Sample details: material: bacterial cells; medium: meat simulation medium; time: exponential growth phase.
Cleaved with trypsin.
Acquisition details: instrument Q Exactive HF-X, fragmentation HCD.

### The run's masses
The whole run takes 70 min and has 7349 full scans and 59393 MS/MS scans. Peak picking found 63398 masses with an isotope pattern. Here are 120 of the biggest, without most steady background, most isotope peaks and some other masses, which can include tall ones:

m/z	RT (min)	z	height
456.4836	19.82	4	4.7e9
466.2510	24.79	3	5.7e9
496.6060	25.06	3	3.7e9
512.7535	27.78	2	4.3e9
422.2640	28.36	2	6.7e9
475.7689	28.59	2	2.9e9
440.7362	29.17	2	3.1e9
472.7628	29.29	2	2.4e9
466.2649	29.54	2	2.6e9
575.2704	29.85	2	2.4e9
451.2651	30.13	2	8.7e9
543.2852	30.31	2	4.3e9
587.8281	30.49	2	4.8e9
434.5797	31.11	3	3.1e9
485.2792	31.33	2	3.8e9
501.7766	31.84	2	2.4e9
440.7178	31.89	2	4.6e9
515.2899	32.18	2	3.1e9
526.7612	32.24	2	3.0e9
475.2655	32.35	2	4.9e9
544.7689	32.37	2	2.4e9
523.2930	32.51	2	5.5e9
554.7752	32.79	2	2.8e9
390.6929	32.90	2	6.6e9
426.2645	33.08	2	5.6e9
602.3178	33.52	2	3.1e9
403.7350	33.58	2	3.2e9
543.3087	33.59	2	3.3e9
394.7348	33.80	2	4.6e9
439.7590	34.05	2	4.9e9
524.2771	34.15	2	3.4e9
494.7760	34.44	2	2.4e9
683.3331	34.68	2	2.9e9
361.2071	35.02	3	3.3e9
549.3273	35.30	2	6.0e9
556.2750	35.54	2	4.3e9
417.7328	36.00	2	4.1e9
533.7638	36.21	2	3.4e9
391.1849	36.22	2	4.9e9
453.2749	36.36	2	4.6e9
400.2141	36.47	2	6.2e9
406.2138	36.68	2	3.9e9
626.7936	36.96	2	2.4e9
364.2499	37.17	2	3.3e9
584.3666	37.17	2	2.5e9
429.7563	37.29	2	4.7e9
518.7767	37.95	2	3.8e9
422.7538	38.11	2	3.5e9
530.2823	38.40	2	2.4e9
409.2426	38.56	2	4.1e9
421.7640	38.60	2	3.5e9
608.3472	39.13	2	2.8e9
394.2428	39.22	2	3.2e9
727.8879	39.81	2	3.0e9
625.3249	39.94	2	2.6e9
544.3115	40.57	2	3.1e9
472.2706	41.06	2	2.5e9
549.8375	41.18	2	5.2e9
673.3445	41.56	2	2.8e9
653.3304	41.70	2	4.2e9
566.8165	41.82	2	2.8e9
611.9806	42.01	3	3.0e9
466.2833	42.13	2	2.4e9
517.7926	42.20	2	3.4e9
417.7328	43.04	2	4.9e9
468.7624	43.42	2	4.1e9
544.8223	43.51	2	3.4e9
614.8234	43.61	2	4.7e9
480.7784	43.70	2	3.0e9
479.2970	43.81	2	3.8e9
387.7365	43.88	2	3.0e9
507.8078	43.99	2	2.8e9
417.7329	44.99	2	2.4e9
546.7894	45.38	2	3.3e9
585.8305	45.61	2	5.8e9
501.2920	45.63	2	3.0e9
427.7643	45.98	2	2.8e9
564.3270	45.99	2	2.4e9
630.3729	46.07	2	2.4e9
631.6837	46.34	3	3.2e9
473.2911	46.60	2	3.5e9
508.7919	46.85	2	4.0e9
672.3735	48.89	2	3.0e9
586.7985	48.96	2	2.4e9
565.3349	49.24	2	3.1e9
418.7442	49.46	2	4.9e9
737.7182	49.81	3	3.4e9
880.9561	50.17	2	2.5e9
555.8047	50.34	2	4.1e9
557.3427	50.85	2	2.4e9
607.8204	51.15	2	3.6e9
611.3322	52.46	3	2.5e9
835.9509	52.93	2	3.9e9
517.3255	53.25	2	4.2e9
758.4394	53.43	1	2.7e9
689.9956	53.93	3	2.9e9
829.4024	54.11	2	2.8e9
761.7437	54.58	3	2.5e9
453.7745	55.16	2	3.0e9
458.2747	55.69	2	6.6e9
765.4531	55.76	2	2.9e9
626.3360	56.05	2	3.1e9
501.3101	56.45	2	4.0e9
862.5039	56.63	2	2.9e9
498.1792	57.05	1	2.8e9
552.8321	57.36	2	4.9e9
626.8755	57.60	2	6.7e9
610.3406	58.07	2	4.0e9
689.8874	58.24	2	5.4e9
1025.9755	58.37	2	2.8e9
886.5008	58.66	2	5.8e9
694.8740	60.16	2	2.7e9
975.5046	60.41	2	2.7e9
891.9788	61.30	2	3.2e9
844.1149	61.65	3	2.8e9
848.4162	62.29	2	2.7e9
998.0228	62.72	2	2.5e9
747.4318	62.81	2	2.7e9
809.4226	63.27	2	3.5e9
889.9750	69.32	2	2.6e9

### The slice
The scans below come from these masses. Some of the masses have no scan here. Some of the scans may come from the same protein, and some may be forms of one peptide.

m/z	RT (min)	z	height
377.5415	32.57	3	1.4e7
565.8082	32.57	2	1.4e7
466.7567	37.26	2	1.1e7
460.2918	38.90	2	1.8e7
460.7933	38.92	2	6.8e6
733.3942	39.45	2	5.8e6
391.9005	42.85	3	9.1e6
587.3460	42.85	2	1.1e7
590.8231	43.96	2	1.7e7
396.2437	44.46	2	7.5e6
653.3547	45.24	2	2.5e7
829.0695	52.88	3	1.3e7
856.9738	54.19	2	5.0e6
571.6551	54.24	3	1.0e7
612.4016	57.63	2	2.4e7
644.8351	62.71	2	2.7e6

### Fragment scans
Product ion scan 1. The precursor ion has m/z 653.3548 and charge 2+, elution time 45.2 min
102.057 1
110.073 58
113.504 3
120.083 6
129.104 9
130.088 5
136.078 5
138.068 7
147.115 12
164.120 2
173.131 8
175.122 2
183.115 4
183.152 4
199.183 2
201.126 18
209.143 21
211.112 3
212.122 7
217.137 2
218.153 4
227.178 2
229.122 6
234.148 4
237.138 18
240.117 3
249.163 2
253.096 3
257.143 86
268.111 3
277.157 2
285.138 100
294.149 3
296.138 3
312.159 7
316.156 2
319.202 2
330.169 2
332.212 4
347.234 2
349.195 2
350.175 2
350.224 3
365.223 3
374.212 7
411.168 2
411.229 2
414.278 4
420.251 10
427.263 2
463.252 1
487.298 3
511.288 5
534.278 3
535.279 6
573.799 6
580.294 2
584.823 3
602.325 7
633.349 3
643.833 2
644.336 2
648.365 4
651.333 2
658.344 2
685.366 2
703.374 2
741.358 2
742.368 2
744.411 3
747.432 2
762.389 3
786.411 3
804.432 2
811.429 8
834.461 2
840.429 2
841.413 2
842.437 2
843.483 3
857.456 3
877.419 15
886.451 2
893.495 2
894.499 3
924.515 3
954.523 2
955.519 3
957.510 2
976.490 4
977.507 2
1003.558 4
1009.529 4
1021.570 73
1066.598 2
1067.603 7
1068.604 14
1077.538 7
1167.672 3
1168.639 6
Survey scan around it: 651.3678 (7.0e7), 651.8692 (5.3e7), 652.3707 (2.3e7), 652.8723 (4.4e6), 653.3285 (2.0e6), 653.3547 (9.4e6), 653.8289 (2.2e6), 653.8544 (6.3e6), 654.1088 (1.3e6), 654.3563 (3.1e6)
Marked peaks: [(147.115, "y1+ +K"), (218.153, "y2+ +A"), (319.202, "y3+ +T"), (420.251, "y4+ +T"), (535.279, "y5+ +D"), (648.365, "y6+ +I"), (811.429, "y7+ +Y"), (924.515, "y8+ +I"), (1021.570, "y9+ +P"), (511.288, "y9++"), (1168.639, "y10+ +F"), (584.823, "y10++"), (285.138, "b2+ +HF"), (658.344, "b5+ +PIY"), (886.451, "b7+ +ID"), (580.294, "b10++ +TTA"), (129.104, "y1-H2O+"), (130.088, "y1-NH3+"), (201.126, "y2-NH3+"), (1003.558, "y9-H2O+"), (257.143, "a2+"), (249.163, "int(IY-CO)"), (277.157, "int(IY)"), (374.212, "int(PIY)"), (487.298, "int(PIYI)"), (602.325, "int(PIYID)"), (703.374, "int(PIYIDT)"), (110.073, "imm(H)"), (120.083, "imm(F)"), (136.078, "imm(Y)")]
Candidate peptides:
* HFPIYIDTTAK	almost certain
Source protein: Cys-tRNA(Pro)/Cys-tRNA(Cys) deacylase (C122C_1578, A0A9Q3SVC5)
Another precursor seems to contribute: EVTVDEVNAAMK/2 at m/z 653.33, with b2+ 229.122, b3+ 330.169, y3+ 349.195, y5+ 534.278, y6+ 633.349, y7+ 762.389, y8+ 877.419, y9+ 976.490, y10+ 1077.538

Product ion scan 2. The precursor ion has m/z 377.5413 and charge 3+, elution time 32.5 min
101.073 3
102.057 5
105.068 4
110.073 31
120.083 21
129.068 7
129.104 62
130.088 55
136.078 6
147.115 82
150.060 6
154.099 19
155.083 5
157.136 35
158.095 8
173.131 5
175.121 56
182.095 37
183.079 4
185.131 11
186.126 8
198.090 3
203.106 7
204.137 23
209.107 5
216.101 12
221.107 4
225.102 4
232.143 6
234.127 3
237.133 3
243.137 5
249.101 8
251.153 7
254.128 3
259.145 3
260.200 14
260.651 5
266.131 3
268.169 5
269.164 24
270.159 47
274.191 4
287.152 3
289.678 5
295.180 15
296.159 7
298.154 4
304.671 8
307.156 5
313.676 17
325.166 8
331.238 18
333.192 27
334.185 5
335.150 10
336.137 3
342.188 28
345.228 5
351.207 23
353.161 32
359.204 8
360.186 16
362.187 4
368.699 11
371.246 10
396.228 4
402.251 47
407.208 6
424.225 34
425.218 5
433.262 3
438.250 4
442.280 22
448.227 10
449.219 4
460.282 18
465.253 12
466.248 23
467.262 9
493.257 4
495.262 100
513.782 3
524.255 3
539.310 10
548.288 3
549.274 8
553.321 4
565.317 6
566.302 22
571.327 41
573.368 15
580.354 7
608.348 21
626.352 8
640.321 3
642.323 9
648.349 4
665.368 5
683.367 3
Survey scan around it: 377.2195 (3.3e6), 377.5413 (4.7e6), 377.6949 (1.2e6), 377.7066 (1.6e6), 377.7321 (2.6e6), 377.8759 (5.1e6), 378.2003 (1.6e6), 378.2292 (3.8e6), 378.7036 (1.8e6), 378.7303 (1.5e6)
Marked peaks: [(147.115, "y1+ +K"), (204.137, "y2+ +G"), (351.207, "y3+ +F"), (465.253, "y4+ +N"), (566.302, "y5+ +T"), (665.368, "y6+ +V"), (333.192, "y6++"), (216.101, "b2+ +SQ"), (353.161, "b3+ +H"), (466.248, "b4+ +L"), (565.317, "b5+ +V"), (129.104, "y1-H2O+"), (130.088, "y1-NH3+"), (186.126, "y2-H2O+"), (448.227, "y4-NH3+"), (549.274, "y5-NH3+"), (513.782, "y9-NH3++"), (198.090, "b2-H2O+"), (335.150, "b3-H2O+"), (336.137, "b3-NH3+"), (449.219, "b4-NH3+"), (548.288, "b5-NH3+"), (648.349, "b6-H2O+"), (325.166, "a3+"), (438.250, "a4+"), (101.073, "imm(Q)"), (110.073, "imm(H)"), (120.083, "imm(F)")]
Candidate peptides:
* SQHLVTNFGK	almost certain
Source protein: CDP-diacylglycerol--glycerol-3-phosphate 3-phosphatidyltransferase (pgsA, A0A9Q3XTU2)

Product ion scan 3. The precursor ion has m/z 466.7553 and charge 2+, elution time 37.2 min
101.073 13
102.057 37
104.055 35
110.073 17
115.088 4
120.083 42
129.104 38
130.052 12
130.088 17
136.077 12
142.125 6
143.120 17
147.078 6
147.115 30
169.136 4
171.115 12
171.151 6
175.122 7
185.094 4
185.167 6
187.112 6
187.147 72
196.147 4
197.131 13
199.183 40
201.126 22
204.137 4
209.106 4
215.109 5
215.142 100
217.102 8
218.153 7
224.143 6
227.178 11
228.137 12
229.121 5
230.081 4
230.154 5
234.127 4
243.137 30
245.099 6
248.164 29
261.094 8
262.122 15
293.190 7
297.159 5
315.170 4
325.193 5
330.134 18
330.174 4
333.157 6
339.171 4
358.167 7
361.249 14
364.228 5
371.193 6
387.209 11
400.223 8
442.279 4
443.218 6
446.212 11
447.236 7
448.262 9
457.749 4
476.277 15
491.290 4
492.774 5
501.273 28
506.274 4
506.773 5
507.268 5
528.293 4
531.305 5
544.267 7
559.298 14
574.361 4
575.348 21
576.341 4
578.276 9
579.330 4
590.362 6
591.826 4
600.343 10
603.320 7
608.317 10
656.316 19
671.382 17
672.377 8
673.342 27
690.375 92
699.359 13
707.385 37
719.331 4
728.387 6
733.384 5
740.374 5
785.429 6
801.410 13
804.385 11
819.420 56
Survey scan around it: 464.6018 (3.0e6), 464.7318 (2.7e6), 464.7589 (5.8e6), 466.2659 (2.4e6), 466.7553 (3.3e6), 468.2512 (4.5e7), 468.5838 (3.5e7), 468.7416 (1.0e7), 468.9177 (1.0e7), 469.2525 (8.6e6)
Marked peaks: [(147.115, "y1+ +K"), (248.164, "y2+ +T"), (361.249, "y3+ +L"), (476.277, "y4+ +D"), (575.348, "y5+ +V"), (690.375, "y6+ +D"), (819.420, "y7+ +E"), (243.137, "b2+ +LE"), (358.167, "b3+ +D"), (129.104, "y1-H2O+"), (130.088, "y1-NH3+"), (230.154, "y2-H2O+"), (673.342, "y6-NH3+"), (801.410, "y7-H2O+"), (215.142, "a2+"), (330.174, "a3+"), (457.749, "parent-H2O++"), (330.134, "int(DVD)"), (443.218, "int(DVDL)"), (102.057, "imm(E)")]
Candidate peptides:
* LEDVDLTK	almost certain
Source protein: Lysine-specific permease (C122C_1540, A0ABM9V7W0)

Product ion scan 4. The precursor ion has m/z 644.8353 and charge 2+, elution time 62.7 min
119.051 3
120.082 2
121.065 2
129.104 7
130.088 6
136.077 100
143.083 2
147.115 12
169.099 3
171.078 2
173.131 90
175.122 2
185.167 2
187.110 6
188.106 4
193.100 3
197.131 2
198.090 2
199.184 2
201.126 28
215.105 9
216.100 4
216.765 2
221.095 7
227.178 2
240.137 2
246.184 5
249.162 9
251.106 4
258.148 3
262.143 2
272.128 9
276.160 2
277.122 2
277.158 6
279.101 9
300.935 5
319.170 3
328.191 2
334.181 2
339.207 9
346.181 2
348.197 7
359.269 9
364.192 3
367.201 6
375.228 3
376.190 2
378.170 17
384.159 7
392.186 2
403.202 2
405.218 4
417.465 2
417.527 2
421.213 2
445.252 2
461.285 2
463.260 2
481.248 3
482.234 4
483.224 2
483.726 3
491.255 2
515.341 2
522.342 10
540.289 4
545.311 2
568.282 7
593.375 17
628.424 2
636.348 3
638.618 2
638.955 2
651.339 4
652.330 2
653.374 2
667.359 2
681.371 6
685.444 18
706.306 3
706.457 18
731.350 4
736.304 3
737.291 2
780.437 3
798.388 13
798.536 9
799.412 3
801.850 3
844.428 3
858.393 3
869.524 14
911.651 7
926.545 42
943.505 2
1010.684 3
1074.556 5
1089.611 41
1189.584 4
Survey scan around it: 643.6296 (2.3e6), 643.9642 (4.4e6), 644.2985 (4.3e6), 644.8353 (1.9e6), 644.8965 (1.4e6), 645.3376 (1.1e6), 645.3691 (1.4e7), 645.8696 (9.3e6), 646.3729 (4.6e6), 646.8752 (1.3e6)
Marked peaks: [(147.115, "y1+ +K"), (262.143, "y2+ +D"), (375.228, "y3+ +L"), (651.339, "y5+ +EF"), (1074.556, "y8+ +YLF"), (1189.584, "y9+ +D"), (215.105, "b2+ +VD"), (378.170, "b3+ +Y"), (491.255, "b4+ +L"), (129.104, "y1-H2O+"), (130.088, "y1-NH3+"), (187.110, "a2+"), (463.260, "a4+"), (376.190, "int(FLD)"), (392.186, "int(DYL)"), (120.082, "imm(F)"), (136.077, "imm(Y)")]
Candidate peptides:
* VDYLFEFLDK	almost certain
Source protein: Xylose isomerase (xylA, A0A9Q3SZ16)
Another precursor seems to contribute: SLYGYLAYLVK/2 at m/z 645.37, with b2+ 201.126, y2+ 246.184, y3+ 359.269, b3+ 364.192, b4+ 421.213, y5+ 593.375, y6+ 706.457, y7+ 869.524, y8+ 926.545, y9+ 1089.611

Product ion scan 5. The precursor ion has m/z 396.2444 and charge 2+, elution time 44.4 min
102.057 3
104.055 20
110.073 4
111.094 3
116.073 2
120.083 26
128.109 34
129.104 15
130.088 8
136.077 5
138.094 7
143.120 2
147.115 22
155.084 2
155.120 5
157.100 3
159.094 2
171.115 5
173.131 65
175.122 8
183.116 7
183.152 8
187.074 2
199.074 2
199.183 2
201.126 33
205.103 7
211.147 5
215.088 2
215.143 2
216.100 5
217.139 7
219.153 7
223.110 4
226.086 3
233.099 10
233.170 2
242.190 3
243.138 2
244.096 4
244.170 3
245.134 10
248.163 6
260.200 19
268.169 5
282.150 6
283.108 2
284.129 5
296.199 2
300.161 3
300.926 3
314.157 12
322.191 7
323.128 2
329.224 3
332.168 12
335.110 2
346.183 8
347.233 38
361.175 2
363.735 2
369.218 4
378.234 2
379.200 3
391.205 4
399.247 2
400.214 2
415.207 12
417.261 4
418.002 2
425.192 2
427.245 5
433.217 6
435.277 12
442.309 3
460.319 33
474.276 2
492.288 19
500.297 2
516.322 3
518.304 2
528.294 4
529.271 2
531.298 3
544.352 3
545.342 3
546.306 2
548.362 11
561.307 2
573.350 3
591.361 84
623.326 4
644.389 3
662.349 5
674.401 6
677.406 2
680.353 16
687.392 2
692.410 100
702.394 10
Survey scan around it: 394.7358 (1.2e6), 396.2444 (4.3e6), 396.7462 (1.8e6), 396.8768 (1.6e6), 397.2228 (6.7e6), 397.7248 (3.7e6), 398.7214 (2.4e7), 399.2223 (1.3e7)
Marked peaks: [(147.115, "y1+ +K"), (260.200, "y2+ +L"), (347.233, "y3+ +S"), (460.319, "y4+ +L"), (591.361, "y5+ +M"), (692.410, "y6+ +T"), (201.126, "b2+ +VT"), (332.168, "b3+ +M"), (129.104, "y1-H2O+"), (130.088, "y1-NH3+"), (242.190, "y2-H2O+"), (329.224, "y3-H2O+"), (442.309, "y4-H2O+"), (573.350, "y5-H2O+"), (674.401, "y6-H2O+"), (183.116, "b2-H2O+"), (314.157, "b3-H2O+"), (427.245, "b4-H2O+"), (173.131, "a2+"), (205.103, "int(TM-CO)"), (215.088, "int(TM-H2O)"), (217.139, "int(ML-CO)"), (233.099, "int(TM)"), (245.134, "int(ML)"), (346.183, "int(TML)"), (433.217, "int(TMLS)"), (104.055, "imm(M)")]
Candidate peptides:
* VTMLSLK	almost certain
Source protein: Cys-tRNA(Pro)/Cys-tRNA(Cys) deacylase (C122C_1578, A0A9Q3SVC5)

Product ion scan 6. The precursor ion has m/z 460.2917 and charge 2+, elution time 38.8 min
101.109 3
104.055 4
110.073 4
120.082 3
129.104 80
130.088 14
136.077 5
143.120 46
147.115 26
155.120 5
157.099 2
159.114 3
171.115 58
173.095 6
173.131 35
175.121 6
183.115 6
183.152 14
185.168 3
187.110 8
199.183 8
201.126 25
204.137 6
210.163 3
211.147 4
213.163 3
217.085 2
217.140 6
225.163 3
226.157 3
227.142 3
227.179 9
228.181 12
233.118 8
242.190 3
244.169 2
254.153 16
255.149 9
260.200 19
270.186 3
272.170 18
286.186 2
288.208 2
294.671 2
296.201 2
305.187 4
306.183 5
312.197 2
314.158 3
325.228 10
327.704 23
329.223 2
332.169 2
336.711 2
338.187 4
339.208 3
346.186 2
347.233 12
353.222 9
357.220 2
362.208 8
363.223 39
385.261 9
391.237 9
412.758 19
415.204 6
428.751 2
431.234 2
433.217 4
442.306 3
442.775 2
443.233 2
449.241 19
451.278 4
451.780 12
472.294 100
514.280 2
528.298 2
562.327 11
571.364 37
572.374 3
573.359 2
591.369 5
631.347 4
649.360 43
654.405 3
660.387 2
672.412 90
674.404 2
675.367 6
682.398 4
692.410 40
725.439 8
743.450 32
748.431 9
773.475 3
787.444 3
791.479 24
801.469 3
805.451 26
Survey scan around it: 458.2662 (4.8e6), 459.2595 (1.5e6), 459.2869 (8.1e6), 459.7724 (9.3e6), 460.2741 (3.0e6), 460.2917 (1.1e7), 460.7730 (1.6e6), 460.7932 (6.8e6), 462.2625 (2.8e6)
Compared with scan 5, the neutral mass is about 128.09 Da heavier. The peaks in common include scan 5's y1+, y2+, y3+ and y6+. Moved by the same mass: that scan's b2+ to 329.223 (b3+ here).
Marked peaks: [(147.115, "y1+ +K"), (260.200, "y2+ +L"), (347.233, "y3+ +S"), (692.410, "y6+ +TML"), (791.479, "y7+ +V"), (329.223, "b3+ +KVT"), (660.387, "b6+ +MLS"), (773.475, "b7+ +L"), (129.104, "y1-H2O+"), (130.088, "y1-NH3+"), (242.190, "y2-H2O+"), (442.306, "y4-H2O+"), (674.404, "y6-H2O+"), (210.163, "b2-H2O+"), (211.147, "b2-NH3+"), (312.197, "b3-NH3+"), (443.233, "b4-NH3+"), (101.109, "a1+"), (451.780, "parent-NH3++"), (104.055, "imm(M)")]
Candidate peptides:
* KVTMLSLK	highly likely
Source protein: Cys-tRNA(Pro)/Cys-tRNA(Cys) deacylase (C122C_1578, A0A9Q3SVC5)
Another precursor seems to contribute: LGVSLSGTGK/2 at m/z 459.77, with b2+ 171.115, y2+ 204.137, b3+ 270.186, y3+ 305.187, b4+ 357.220, y4+ 362.208, y5+ 449.241, y6+ 562.327, y7+ 649.360, y8+ 748.431, y9+ 805.451

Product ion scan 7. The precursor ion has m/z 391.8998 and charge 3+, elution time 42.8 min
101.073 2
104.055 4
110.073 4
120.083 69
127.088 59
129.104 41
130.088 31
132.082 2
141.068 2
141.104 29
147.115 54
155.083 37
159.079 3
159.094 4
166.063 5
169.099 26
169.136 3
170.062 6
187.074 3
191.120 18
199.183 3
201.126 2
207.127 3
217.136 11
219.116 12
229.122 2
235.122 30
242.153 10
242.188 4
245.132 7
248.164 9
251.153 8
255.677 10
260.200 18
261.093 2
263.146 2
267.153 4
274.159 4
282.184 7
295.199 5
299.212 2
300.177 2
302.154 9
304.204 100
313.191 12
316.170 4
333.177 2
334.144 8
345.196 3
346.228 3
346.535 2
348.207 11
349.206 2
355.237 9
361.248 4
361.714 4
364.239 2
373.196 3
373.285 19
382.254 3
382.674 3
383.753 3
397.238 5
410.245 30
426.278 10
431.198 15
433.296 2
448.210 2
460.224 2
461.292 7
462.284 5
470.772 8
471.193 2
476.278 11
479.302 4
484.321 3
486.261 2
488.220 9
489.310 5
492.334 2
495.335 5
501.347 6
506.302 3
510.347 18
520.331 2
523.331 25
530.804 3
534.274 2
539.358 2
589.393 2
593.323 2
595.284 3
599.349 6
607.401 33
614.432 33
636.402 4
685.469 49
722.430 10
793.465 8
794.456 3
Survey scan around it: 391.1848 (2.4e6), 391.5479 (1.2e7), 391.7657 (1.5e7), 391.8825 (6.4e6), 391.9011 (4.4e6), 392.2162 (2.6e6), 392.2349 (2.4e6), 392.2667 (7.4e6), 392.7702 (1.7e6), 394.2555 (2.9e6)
Against scan 3, the neutral mass is about 241.18 Da heavier. The peaks in common include that scan's y1+, y2+, y3+ and y4+. Moved by the same mass: that scan's b2+ to 484.321 (b4+ here), b3+ to 599.349 (b5+ here).
Marked peaks: [(147.115, "y1+ +K"), (248.164, "y2+ +T"), (361.248, "y3+ +L"), (476.278, "y4+ +D"), (530.804, "y9++"), (242.188, "b2+ +IK"), (484.321, "b4+ +LE"), (599.349, "b5+ +D"), (300.177, "b5++"), (129.104, "y1-H2O+"), (130.088, "y1-NH3+"), (169.136, "b3-H2O++")]
Candidate peptides:
* IKLEDVDLTK	highly likely
Source protein: Lysine-specific permease (C122C_1540, A0ABM9V7W0)

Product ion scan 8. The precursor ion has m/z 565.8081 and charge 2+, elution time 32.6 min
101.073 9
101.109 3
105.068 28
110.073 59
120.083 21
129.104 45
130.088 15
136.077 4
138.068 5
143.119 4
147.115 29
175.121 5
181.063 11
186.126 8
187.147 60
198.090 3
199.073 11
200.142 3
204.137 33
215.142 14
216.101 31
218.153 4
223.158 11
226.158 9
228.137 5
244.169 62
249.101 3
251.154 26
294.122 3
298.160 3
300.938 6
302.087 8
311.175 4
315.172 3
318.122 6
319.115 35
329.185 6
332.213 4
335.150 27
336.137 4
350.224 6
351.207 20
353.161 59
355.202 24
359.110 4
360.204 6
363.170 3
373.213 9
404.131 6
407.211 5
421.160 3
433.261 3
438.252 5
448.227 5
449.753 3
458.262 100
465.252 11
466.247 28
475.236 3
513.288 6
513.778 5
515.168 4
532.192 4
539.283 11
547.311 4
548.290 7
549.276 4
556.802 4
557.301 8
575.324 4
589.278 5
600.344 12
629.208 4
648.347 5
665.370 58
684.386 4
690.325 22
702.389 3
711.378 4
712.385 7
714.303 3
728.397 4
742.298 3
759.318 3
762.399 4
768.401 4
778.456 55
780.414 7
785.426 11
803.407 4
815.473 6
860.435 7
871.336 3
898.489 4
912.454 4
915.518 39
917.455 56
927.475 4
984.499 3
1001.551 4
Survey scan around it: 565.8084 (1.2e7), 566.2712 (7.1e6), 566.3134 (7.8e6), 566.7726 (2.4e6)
Same neutral mass as scan 2, at another charge and at about the same time. Recurring here: scan 2's b2+, b3+, b4+, y1+, y2+, y3+, y4+ and y6+.
Marked peaks: [(147.115, "y1+ +K"), (204.137, "y2+ +G"), (351.207, "y3+ +F"), (465.252, "y4+ +N"), (665.370, "y6+ +VT"), (778.456, "y7+ +L"), (915.518, "y8+ +H"), (458.262, "y8++"), (216.101, "b2+ +SQ"), (353.161, "b3+ +H"), (466.247, "b4+ +L"), (780.414, "b7+ +VTN"), (927.475, "b8+ +F"), (984.499, "b9+ +G"), (129.104, "y1-H2O+"), (130.088, "y1-NH3+"), (186.126, "y2-H2O+"), (448.227, "y4-NH3+"), (549.276, "y5-NH3+"), (898.489, "y8-NH3+"), (449.753, "y8-NH3++"), (513.288, "y9-H2O++"), (513.778, "y9-NH3++"), (198.090, "b2-H2O+"), (199.073, "b2-NH3+"), (335.150, "b3-H2O+"), (336.137, "b3-NH3+"), (547.311, "b5-H2O+"), (548.290, "b5-NH3+"), (762.399, "b7-H2O+"), (438.252, "a4+"), (556.802, "parent-H2O++"), (557.301, "parent-NH3++"), (223.158, "int(HL-CO)"), (251.154, "int(HL)"), (315.172, "int(VTN)"), (350.224, "int(HLV)"), (363.170, "int(TNF)"), (101.073, "imm(Q)"), (101.109, "imm(K)"), (110.073, "imm(H)"), (120.083, "imm(F)")]
Candidate peptides:
* SQHLVTNFGK	almost certain
Source protein: CDP-diacylglycerol--glycerol-3-phosphate 3-phosphatidyltransferase (pgsA, A0A9Q3XTU2)

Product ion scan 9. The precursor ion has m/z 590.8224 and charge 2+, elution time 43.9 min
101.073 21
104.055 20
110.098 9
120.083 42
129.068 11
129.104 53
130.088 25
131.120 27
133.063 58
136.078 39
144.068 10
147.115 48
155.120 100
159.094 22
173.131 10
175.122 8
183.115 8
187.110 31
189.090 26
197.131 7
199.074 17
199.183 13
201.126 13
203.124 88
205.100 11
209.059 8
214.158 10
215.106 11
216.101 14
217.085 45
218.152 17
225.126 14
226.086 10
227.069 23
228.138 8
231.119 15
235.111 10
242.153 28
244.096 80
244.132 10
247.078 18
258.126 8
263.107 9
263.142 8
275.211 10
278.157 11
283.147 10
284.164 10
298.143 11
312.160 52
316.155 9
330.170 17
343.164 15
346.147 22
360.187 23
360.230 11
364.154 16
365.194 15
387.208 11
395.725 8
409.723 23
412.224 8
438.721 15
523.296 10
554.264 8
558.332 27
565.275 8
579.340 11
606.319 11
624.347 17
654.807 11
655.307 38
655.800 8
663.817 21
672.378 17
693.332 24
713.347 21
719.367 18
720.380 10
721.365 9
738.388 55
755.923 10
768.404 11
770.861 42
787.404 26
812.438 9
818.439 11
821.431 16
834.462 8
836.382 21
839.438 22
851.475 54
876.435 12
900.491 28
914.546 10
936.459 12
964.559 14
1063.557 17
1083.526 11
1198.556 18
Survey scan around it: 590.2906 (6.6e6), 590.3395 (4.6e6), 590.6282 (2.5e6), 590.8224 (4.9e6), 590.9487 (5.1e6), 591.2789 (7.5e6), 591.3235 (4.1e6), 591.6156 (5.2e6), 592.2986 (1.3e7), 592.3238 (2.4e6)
Marked peaks: [(147.115, "y1+ +K"), (360.230, "y3+ +NV"), (523.296, "y4+ +Y"), (624.347, "y5+ +T"), (738.388, "y6+ +N"), (851.475, "y7+ +L"), (964.559, "y8+ +I"), (217.085, "b2+ +DT"), (330.170, "b3+ +I"), (129.104, "y1-H2O+"), (130.088, "y1-NH3+"), (720.380, "y6-H2O+"), (721.365, "y6-NH3+"), (199.074, "b2-H2O+"), (312.160, "b3-H2O+"), (189.090, "a2+"), (136.078, "imm(Y)")]
Candidate peptides:
* DTILNTYNVK	almost certain
Source protein: Cys-tRNA(Pro)/Cys-tRNA(Cys) deacylase (C122C_1578, A0A9Q3SVC5)
Another precursor seems to contribute: VMDVQDFDKGAAESMK/3 at m/z 590.95, with b2+ 231.119, y2+ 278.157, b3+ 346.147, y3+ 365.194, y5+ 565.275, y7+ 693.332, y8+ 821.431, y9+ 936.459, y10+ 1083.526, y11+ 1198.556

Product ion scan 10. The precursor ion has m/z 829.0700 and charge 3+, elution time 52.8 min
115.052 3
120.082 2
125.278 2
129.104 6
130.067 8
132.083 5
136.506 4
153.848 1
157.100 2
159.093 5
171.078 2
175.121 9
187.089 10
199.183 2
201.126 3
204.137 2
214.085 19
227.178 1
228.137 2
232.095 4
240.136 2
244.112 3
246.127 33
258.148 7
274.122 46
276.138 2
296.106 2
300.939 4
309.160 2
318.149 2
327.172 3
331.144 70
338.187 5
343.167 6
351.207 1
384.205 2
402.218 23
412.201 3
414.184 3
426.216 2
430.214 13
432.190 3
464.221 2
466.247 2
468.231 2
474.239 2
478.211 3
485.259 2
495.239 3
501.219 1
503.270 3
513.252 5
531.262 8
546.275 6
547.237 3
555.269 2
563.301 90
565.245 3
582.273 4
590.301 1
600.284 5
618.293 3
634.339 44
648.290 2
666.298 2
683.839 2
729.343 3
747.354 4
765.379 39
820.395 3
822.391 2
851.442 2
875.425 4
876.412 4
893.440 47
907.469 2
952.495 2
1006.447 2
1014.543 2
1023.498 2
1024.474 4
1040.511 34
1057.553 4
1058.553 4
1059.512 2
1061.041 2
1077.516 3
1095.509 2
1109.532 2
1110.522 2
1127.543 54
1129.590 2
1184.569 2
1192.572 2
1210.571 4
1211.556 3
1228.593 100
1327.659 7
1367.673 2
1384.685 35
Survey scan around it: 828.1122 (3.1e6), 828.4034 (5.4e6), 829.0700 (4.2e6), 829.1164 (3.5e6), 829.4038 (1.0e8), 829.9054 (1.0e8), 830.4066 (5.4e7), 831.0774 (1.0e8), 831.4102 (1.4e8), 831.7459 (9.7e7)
Marked peaks: none made
Candidate peptides: not identified

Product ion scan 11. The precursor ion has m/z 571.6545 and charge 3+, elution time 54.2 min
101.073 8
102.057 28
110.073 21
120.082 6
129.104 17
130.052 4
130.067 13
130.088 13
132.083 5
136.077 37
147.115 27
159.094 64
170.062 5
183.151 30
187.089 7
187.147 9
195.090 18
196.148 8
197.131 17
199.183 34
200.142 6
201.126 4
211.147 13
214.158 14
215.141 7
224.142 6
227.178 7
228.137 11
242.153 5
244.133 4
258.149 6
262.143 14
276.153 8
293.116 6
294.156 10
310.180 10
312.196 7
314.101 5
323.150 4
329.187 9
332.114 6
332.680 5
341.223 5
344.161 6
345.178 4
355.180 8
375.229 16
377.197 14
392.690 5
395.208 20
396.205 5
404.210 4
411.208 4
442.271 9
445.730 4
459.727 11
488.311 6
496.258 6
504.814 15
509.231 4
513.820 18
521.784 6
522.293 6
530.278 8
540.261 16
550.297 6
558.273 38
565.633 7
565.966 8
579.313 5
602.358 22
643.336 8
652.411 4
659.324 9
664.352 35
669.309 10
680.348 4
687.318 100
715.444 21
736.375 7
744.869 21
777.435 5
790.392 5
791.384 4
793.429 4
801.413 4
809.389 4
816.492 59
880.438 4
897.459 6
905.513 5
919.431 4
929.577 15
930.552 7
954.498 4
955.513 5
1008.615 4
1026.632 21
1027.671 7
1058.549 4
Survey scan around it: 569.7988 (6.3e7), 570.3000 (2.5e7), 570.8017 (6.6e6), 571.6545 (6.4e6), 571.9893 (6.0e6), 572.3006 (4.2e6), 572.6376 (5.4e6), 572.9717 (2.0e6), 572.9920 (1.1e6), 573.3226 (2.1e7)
Marked peaks: [(147.115, "y1+ +K"), (262.143, "y2+ +D"), (375.229, "y3+ +L"), (488.311, "y4+ +I"), (602.358, "y5+ +N"), (715.444, "y6+ +L"), (816.492, "y7+ +T"), (929.577, "y8+ +L"), (1026.632, "y9+ +P"), (513.820, "y9++"), (195.090, "b2+ +HG"), (294.156, "b3+ +V"), (395.208, "b4+ +T"), (558.273, "b5+ +Y"), (687.318, "b6+ +E"), (344.161, "b6++"), (392.690, "b7++ +P"), (897.459, "b8+ +L"), (129.104, "y1-H2O+"), (130.088, "y1-NH3+"), (244.133, "y2-H2O+"), (1008.615, "y9-H2O+"), (504.814, "y9-H2O++"), (377.197, "b4-H2O+"), (540.261, "b5-H2O+"), (669.309, "b6-H2O+"), (530.278, "a5+"), (659.324, "a6+"), (183.151, "int(PL-CO)"), (187.147, "int(LT-CO)"), (197.131, "int(LT-H2O)"), (199.183, "int(IL-CO)"), (200.142, "int(LN-CO)"), (201.126, "int(VT)"), (211.147, "int(PL)"), (215.141, "int(LT)"), (227.178, "int(IL)"), (228.137, "int(LN)"), (258.149, "int(GVT)"), (293.116, "int(YE)"), (312.196, "int(PLT)"), (329.187, "int(TLN)"), (341.223, "int(LNI)"), (442.271, "int(LTLN)"), (652.411, "int(PLTLNI)"), (102.057, "imm(E)"), (110.073, "imm(H)"), (136.077, "imm(Y)")]
Candidate peptides:
* HGVTYEPLTLNILDK	almost certain
Source protein: Cys-tRNA(Pro)/Cys-tRNA(Cys) deacylase (C122C_1578, A0A9Q3SVC5)

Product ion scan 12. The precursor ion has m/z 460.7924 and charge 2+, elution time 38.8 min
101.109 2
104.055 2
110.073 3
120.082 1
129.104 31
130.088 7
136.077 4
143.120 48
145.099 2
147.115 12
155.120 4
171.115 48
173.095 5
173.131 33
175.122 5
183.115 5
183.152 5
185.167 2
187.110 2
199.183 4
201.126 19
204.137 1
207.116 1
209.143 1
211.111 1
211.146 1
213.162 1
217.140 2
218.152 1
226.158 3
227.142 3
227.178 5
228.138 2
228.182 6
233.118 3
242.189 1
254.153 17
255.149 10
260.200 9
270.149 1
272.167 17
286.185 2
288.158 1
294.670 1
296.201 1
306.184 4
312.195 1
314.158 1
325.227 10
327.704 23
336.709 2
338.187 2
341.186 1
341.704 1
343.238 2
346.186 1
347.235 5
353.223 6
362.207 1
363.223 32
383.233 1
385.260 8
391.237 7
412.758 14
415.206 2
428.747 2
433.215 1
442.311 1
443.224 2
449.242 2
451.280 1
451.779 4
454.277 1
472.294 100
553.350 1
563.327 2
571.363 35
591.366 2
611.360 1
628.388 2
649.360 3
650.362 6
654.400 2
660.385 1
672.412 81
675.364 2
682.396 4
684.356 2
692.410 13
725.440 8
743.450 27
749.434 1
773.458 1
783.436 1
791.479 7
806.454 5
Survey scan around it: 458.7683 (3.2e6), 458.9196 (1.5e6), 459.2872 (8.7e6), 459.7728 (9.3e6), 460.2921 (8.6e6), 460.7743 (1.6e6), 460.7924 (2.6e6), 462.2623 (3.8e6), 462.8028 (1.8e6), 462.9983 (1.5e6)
Marked peaks: [(147.115, "y1+ +K"), (260.200, "y2+ +L"), (347.235, "y3+ +S"), (591.366, "y5+ +ML"), (692.410, "y6+ +T"), (791.479, "y7+ +V"), (660.385, "b6+"), (129.104, "y1-H2O+"), (130.088, "y1-NH3+"), (242.189, "y2-H2O+"), (442.311, "y4-H2O+"), (211.146, "b2-NH3+"), (312.195, "b3-NH3+"), (101.109, "a1+"), (451.779, "parent-NH3++"), (104.055, "imm(M)")]
Candidate peptides:
* KVTMLSLK at M+1	more likely than not
Source protein: Cys-tRNA(Pro)/Cys-tRNA(Cys) deacylase (C122C_1578, A0A9Q3SVC5), if the peptide is right

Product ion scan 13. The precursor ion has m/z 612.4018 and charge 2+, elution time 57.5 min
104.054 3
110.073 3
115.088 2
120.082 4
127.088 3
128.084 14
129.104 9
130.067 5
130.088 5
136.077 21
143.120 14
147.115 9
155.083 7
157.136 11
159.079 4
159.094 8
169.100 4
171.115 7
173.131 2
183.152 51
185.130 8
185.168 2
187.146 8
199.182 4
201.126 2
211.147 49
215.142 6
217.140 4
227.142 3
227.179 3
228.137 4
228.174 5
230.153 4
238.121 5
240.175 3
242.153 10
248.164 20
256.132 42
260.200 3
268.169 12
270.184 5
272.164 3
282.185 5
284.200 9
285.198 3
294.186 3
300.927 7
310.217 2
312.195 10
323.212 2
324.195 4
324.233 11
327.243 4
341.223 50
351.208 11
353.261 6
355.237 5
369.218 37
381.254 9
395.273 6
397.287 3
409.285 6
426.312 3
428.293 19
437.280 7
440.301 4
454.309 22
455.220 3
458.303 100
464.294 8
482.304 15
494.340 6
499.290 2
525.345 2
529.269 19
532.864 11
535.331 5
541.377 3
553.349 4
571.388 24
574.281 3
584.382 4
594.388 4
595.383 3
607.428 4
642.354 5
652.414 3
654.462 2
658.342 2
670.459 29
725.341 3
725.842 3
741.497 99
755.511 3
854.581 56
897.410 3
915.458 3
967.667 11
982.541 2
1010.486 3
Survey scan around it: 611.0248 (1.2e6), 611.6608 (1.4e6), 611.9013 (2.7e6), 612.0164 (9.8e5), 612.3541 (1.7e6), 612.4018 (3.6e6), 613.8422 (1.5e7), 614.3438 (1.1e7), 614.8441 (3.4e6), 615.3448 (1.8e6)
Marked peaks: [(147.115, "y1+ +K"), (248.164, "y2+ +T"), (458.303, "y4+ +PI"), (571.388, "y5+ +L"), (670.459, "y6+ +V"), (741.497, "y7+ +A"), (854.581, "y8+ +I"), (967.667, "y9+ +L"), (532.864, "y10++ +P"), (159.079, "b2+ +TG"), (256.132, "b3+ +P"), (369.218, "b4+ +L"), (482.304, "b5+ +I"), (652.414, "b7+ +AV"), (129.104, "y1-H2O+"), (130.088, "y1-NH3+"), (230.153, "y2-H2O+"), (238.121, "b3-H2O+"), (351.208, "b4-H2O+"), (464.294, "b5-H2O+"), (535.331, "b6-H2O+"), (228.137, "a3+"), (341.223, "a4+"), (454.309, "a5+"), (127.088, "int(GP-CO)"), (143.120, "int(AV-CO)"), (155.083, "int(GP)"), (157.136, "int(IA-CO)"), (171.115, "int(AV)"), (183.152, "int(PL-CO)"), (185.130, "int(IA)"), (187.146, "int(IT-CO)"), (199.182, "int(LI-CO)"), (211.147, "int(PL)"), (215.142, "int(IT)"), (227.179, "int(LI)"), (268.169, "int(GPL)"), (284.200, "int(IAV)"), (294.186, "int(PIT-H2O)"), (310.217, "int(VLP)"), (312.195, "int(PIT)"), (324.233, "int(PLI)"), (381.254, "int(GPLI)"), (395.273, "int(PLIA)"), (397.287, "int(LIAV)"), (494.340, "int(PLIAV)"), (607.428, "int(PLIAVL)")]
Candidate peptides:
* TGPLIAVLPITK at M+1	almost certain
Source protein: Cys-tRNA(Pro)/Cys-tRNA(Cys) deacylase (C122C_1578, A0A9Q3SVC5)

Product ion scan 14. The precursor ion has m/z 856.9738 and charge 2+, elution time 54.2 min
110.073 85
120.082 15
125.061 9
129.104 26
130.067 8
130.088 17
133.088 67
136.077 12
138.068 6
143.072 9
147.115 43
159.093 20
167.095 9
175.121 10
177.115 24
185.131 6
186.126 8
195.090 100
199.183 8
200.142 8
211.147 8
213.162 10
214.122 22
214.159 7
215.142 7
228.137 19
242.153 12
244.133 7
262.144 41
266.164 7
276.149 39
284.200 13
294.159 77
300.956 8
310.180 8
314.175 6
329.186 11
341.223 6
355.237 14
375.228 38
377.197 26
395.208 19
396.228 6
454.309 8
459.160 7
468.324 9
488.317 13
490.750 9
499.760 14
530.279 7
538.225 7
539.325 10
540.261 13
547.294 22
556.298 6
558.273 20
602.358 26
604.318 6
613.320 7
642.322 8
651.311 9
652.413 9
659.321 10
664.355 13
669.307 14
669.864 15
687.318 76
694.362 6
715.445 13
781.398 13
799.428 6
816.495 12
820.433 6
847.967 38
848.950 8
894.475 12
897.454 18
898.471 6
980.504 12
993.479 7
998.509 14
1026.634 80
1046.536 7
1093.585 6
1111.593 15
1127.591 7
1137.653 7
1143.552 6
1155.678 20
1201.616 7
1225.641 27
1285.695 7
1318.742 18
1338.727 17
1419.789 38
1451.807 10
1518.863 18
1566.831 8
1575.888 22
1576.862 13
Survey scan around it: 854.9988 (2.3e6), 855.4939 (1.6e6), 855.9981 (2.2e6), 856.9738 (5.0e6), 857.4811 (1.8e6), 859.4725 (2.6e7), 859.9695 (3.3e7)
Same neutral mass as scan 11, in a different charge state and at about the same time. Shared peaks include scan 11's y1+, y2+, y3+, y4+, y5+, y6+, y7+ and y9+.
Marked peaks: [(147.115, "y1+ +K"), (262.144, "y2+ +D"), (375.228, "y3+ +L"), (488.317, "y4+ +I"), (602.358, "y5+ +N"), (715.445, "y6+ +L"), (816.495, "y7+ +T"), (1026.634, "y9+ +PL"), (1155.678, "y10+ +E"), (1318.742, "y11+ +Y"), (1419.789, "y12+ +T"), (1518.863, "y13+ +V"), (1575.888, "y14+ +G"), (195.090, "b2+ +HG"), (294.159, "b3+ +V"), (395.208, "b4+ +T"), (558.273, "b5+ +Y"), (687.318, "b6+ +E"), (897.454, "b8+ +PL"), (998.509, "b9+ +T"), (499.760, "b9++"), (1111.593, "b10+ +L"), (556.298, "b10++"), (1225.641, "b11+ +N"), (613.320, "b11++"), (1338.727, "b12+ +I"), (669.864, "b12++"), (1451.807, "b13+ +L"), (1566.831, "b14+ +D"), (129.104, "y1-H2O+"), (130.088, "y1-NH3+"), (244.133, "y2-H2O+"), (276.149, "b3-H2O+"), (377.197, "b4-H2O+"), (540.261, "b5-H2O+"), (669.307, "b6-H2O+"), (980.504, "b9-H2O+"), (490.750, "b9-H2O++"), (1093.585, "b10-H2O+"), (547.294, "b10-H2O++"), (604.318, "b11-H2O++"), (167.095, "a2+"), (266.164, "a3+"), (530.279, "a5+"), (659.321, "a6+"), (847.967, "parent-H2O++"), (200.142, "int(LN-CO)"), (211.147, "int(PL)"), (215.142, "int(LT)"), (228.137, "int(LN)"), (329.186, "int(TLN)"), (341.223, "int(LNI)"), (454.309, "int(LNIL)"), (539.325, "int(PLTLN)"), (652.413, "int(PLTLNI)"), (110.073, "imm(H)"), (136.077, "imm(Y)")]
Candidate peptides:
* HGVTYEPLTLNILDK	almost certain
Source protein: Cys-tRNA(Pro)/Cys-tRNA(Cys) deacylase (C122C_1578, A0A9Q3SVC5)

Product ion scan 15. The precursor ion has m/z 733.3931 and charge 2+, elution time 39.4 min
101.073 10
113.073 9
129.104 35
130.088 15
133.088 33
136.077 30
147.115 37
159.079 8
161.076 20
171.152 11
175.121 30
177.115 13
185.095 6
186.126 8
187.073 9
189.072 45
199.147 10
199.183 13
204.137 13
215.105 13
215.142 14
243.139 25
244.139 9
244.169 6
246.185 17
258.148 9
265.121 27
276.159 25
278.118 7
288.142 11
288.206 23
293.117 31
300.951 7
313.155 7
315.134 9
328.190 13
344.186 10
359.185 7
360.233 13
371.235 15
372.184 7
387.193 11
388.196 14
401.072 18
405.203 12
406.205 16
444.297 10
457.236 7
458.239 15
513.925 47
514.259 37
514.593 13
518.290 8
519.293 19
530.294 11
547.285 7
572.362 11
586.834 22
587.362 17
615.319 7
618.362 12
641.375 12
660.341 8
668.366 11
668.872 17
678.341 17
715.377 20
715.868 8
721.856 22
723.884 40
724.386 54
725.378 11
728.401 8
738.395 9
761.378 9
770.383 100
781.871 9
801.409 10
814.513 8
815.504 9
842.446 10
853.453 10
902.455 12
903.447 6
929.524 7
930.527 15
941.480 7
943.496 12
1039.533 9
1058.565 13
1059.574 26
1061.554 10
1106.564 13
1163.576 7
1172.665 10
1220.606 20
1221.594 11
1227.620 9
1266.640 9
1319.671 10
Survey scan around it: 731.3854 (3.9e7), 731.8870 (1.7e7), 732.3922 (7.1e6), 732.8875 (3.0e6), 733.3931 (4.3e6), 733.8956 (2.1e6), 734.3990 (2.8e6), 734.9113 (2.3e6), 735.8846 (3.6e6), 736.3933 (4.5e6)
Against scan 9, the neutral mass is about 285.14 Da heavier. Shared peaks include scan 9's y1+ and y3+. Shifted by that mass: that scan's b3+ to 615.319 (b5+ here).
Marked peaks: [(147.115, "y1+ +K"), (246.185, "y2+ +V"), (360.233, "y3+ +N"), (668.872, "y11++"), (615.319, "b5+"), (728.401, "b6+ +L"), (842.446, "b7+ +N"), (943.496, "b8+ +T"), (1106.564, "b9+ +Y"), (1220.606, "b10+ +N"), (1319.671, "b11+ +V"), (660.341, "b11++"), (129.104, "y1-H2O+"), (130.088, "y1-NH3+"), (724.386, "parent-H2O++"), (136.077, "imm(Y)")]
Candidate peptides:
* ERDTILNTYNVK	almost certain
Source protein: Cys-tRNA(Pro)/Cys-tRNA(Cys) deacylase (C122C_1578, A0A9Q3SVC5)

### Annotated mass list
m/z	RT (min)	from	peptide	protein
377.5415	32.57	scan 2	SQHLVTNFGK	pgsA
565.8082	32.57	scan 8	SQHLVTNFGK	pgsA
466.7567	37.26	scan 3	LEDVDLTK	Lysine-specific permease (A0ABM9V7W0)
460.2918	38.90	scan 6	KVTMLSLK	Cys-tRNA(Pro)/Cys-tRNA(Cys) deacylase (A0A9Q3SVC5)
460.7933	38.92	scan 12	KVTMLSLK at M+1 (uncertain)	Cys-tRNA(Pro)/Cys-tRNA(Cys) deacylase (A0A9Q3SVC5), if the peptide is right
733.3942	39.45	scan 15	ERDTILNTYNVK	Cys-tRNA(Pro)/Cys-tRNA(Cys) deacylase (A0A9Q3SVC5)
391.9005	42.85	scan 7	IKLEDVDLTK	Lysine-specific permease (A0ABM9V7W0)
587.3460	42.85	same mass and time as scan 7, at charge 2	IKLEDVDLTK	Lysine-specific permease (A0ABM9V7W0)
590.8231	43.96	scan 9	DTILNTYNVK	Cys-tRNA(Pro)/Cys-tRNA(Cys) deacylase (A0A9Q3SVC5)
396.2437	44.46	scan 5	VTMLSLK	Cys-tRNA(Pro)/Cys-tRNA(Cys) deacylase (A0A9Q3SVC5)
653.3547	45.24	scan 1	HFPIYIDTTAK	Cys-tRNA(Pro)/Cys-tRNA(Cys) deacylase (A0A9Q3SVC5)
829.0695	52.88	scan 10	not assigned	-
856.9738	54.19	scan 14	HGVTYEPLTLNILDK	Cys-tRNA(Pro)/Cys-tRNA(Cys) deacylase (A0A9Q3SVC5)
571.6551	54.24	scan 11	HGVTYEPLTLNILDK	Cys-tRNA(Pro)/Cys-tRNA(Cys) deacylase (A0A9Q3SVC5)
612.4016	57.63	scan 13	TGPLIAVLPITK at M+1	Cys-tRNA(Pro)/Cys-tRNA(Cys) deacylase (A0A9Q3SVC5)
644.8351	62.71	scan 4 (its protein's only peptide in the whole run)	VDYLFEFLDK	xylA (rests on one peptide)

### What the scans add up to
- Scans 1, 5, 6, 9, 11, 13, 14 and 15: 7 peptides of Cys-tRNA(Pro)/Cys-tRNA(Cys) deacylase (C122C_1578, A0A9Q3SVC5). These scans cover residues 18-32, 36-47, 62-73, 88-95 and 118-128 of its 166 residues. Scan 12 may belong here too.
- Scans 3 and 7: 2 peptides of Lysine-specific permease (C122C_1540, A0ABM9V7W0). These scans cover residues 468-477 of its 479 residues.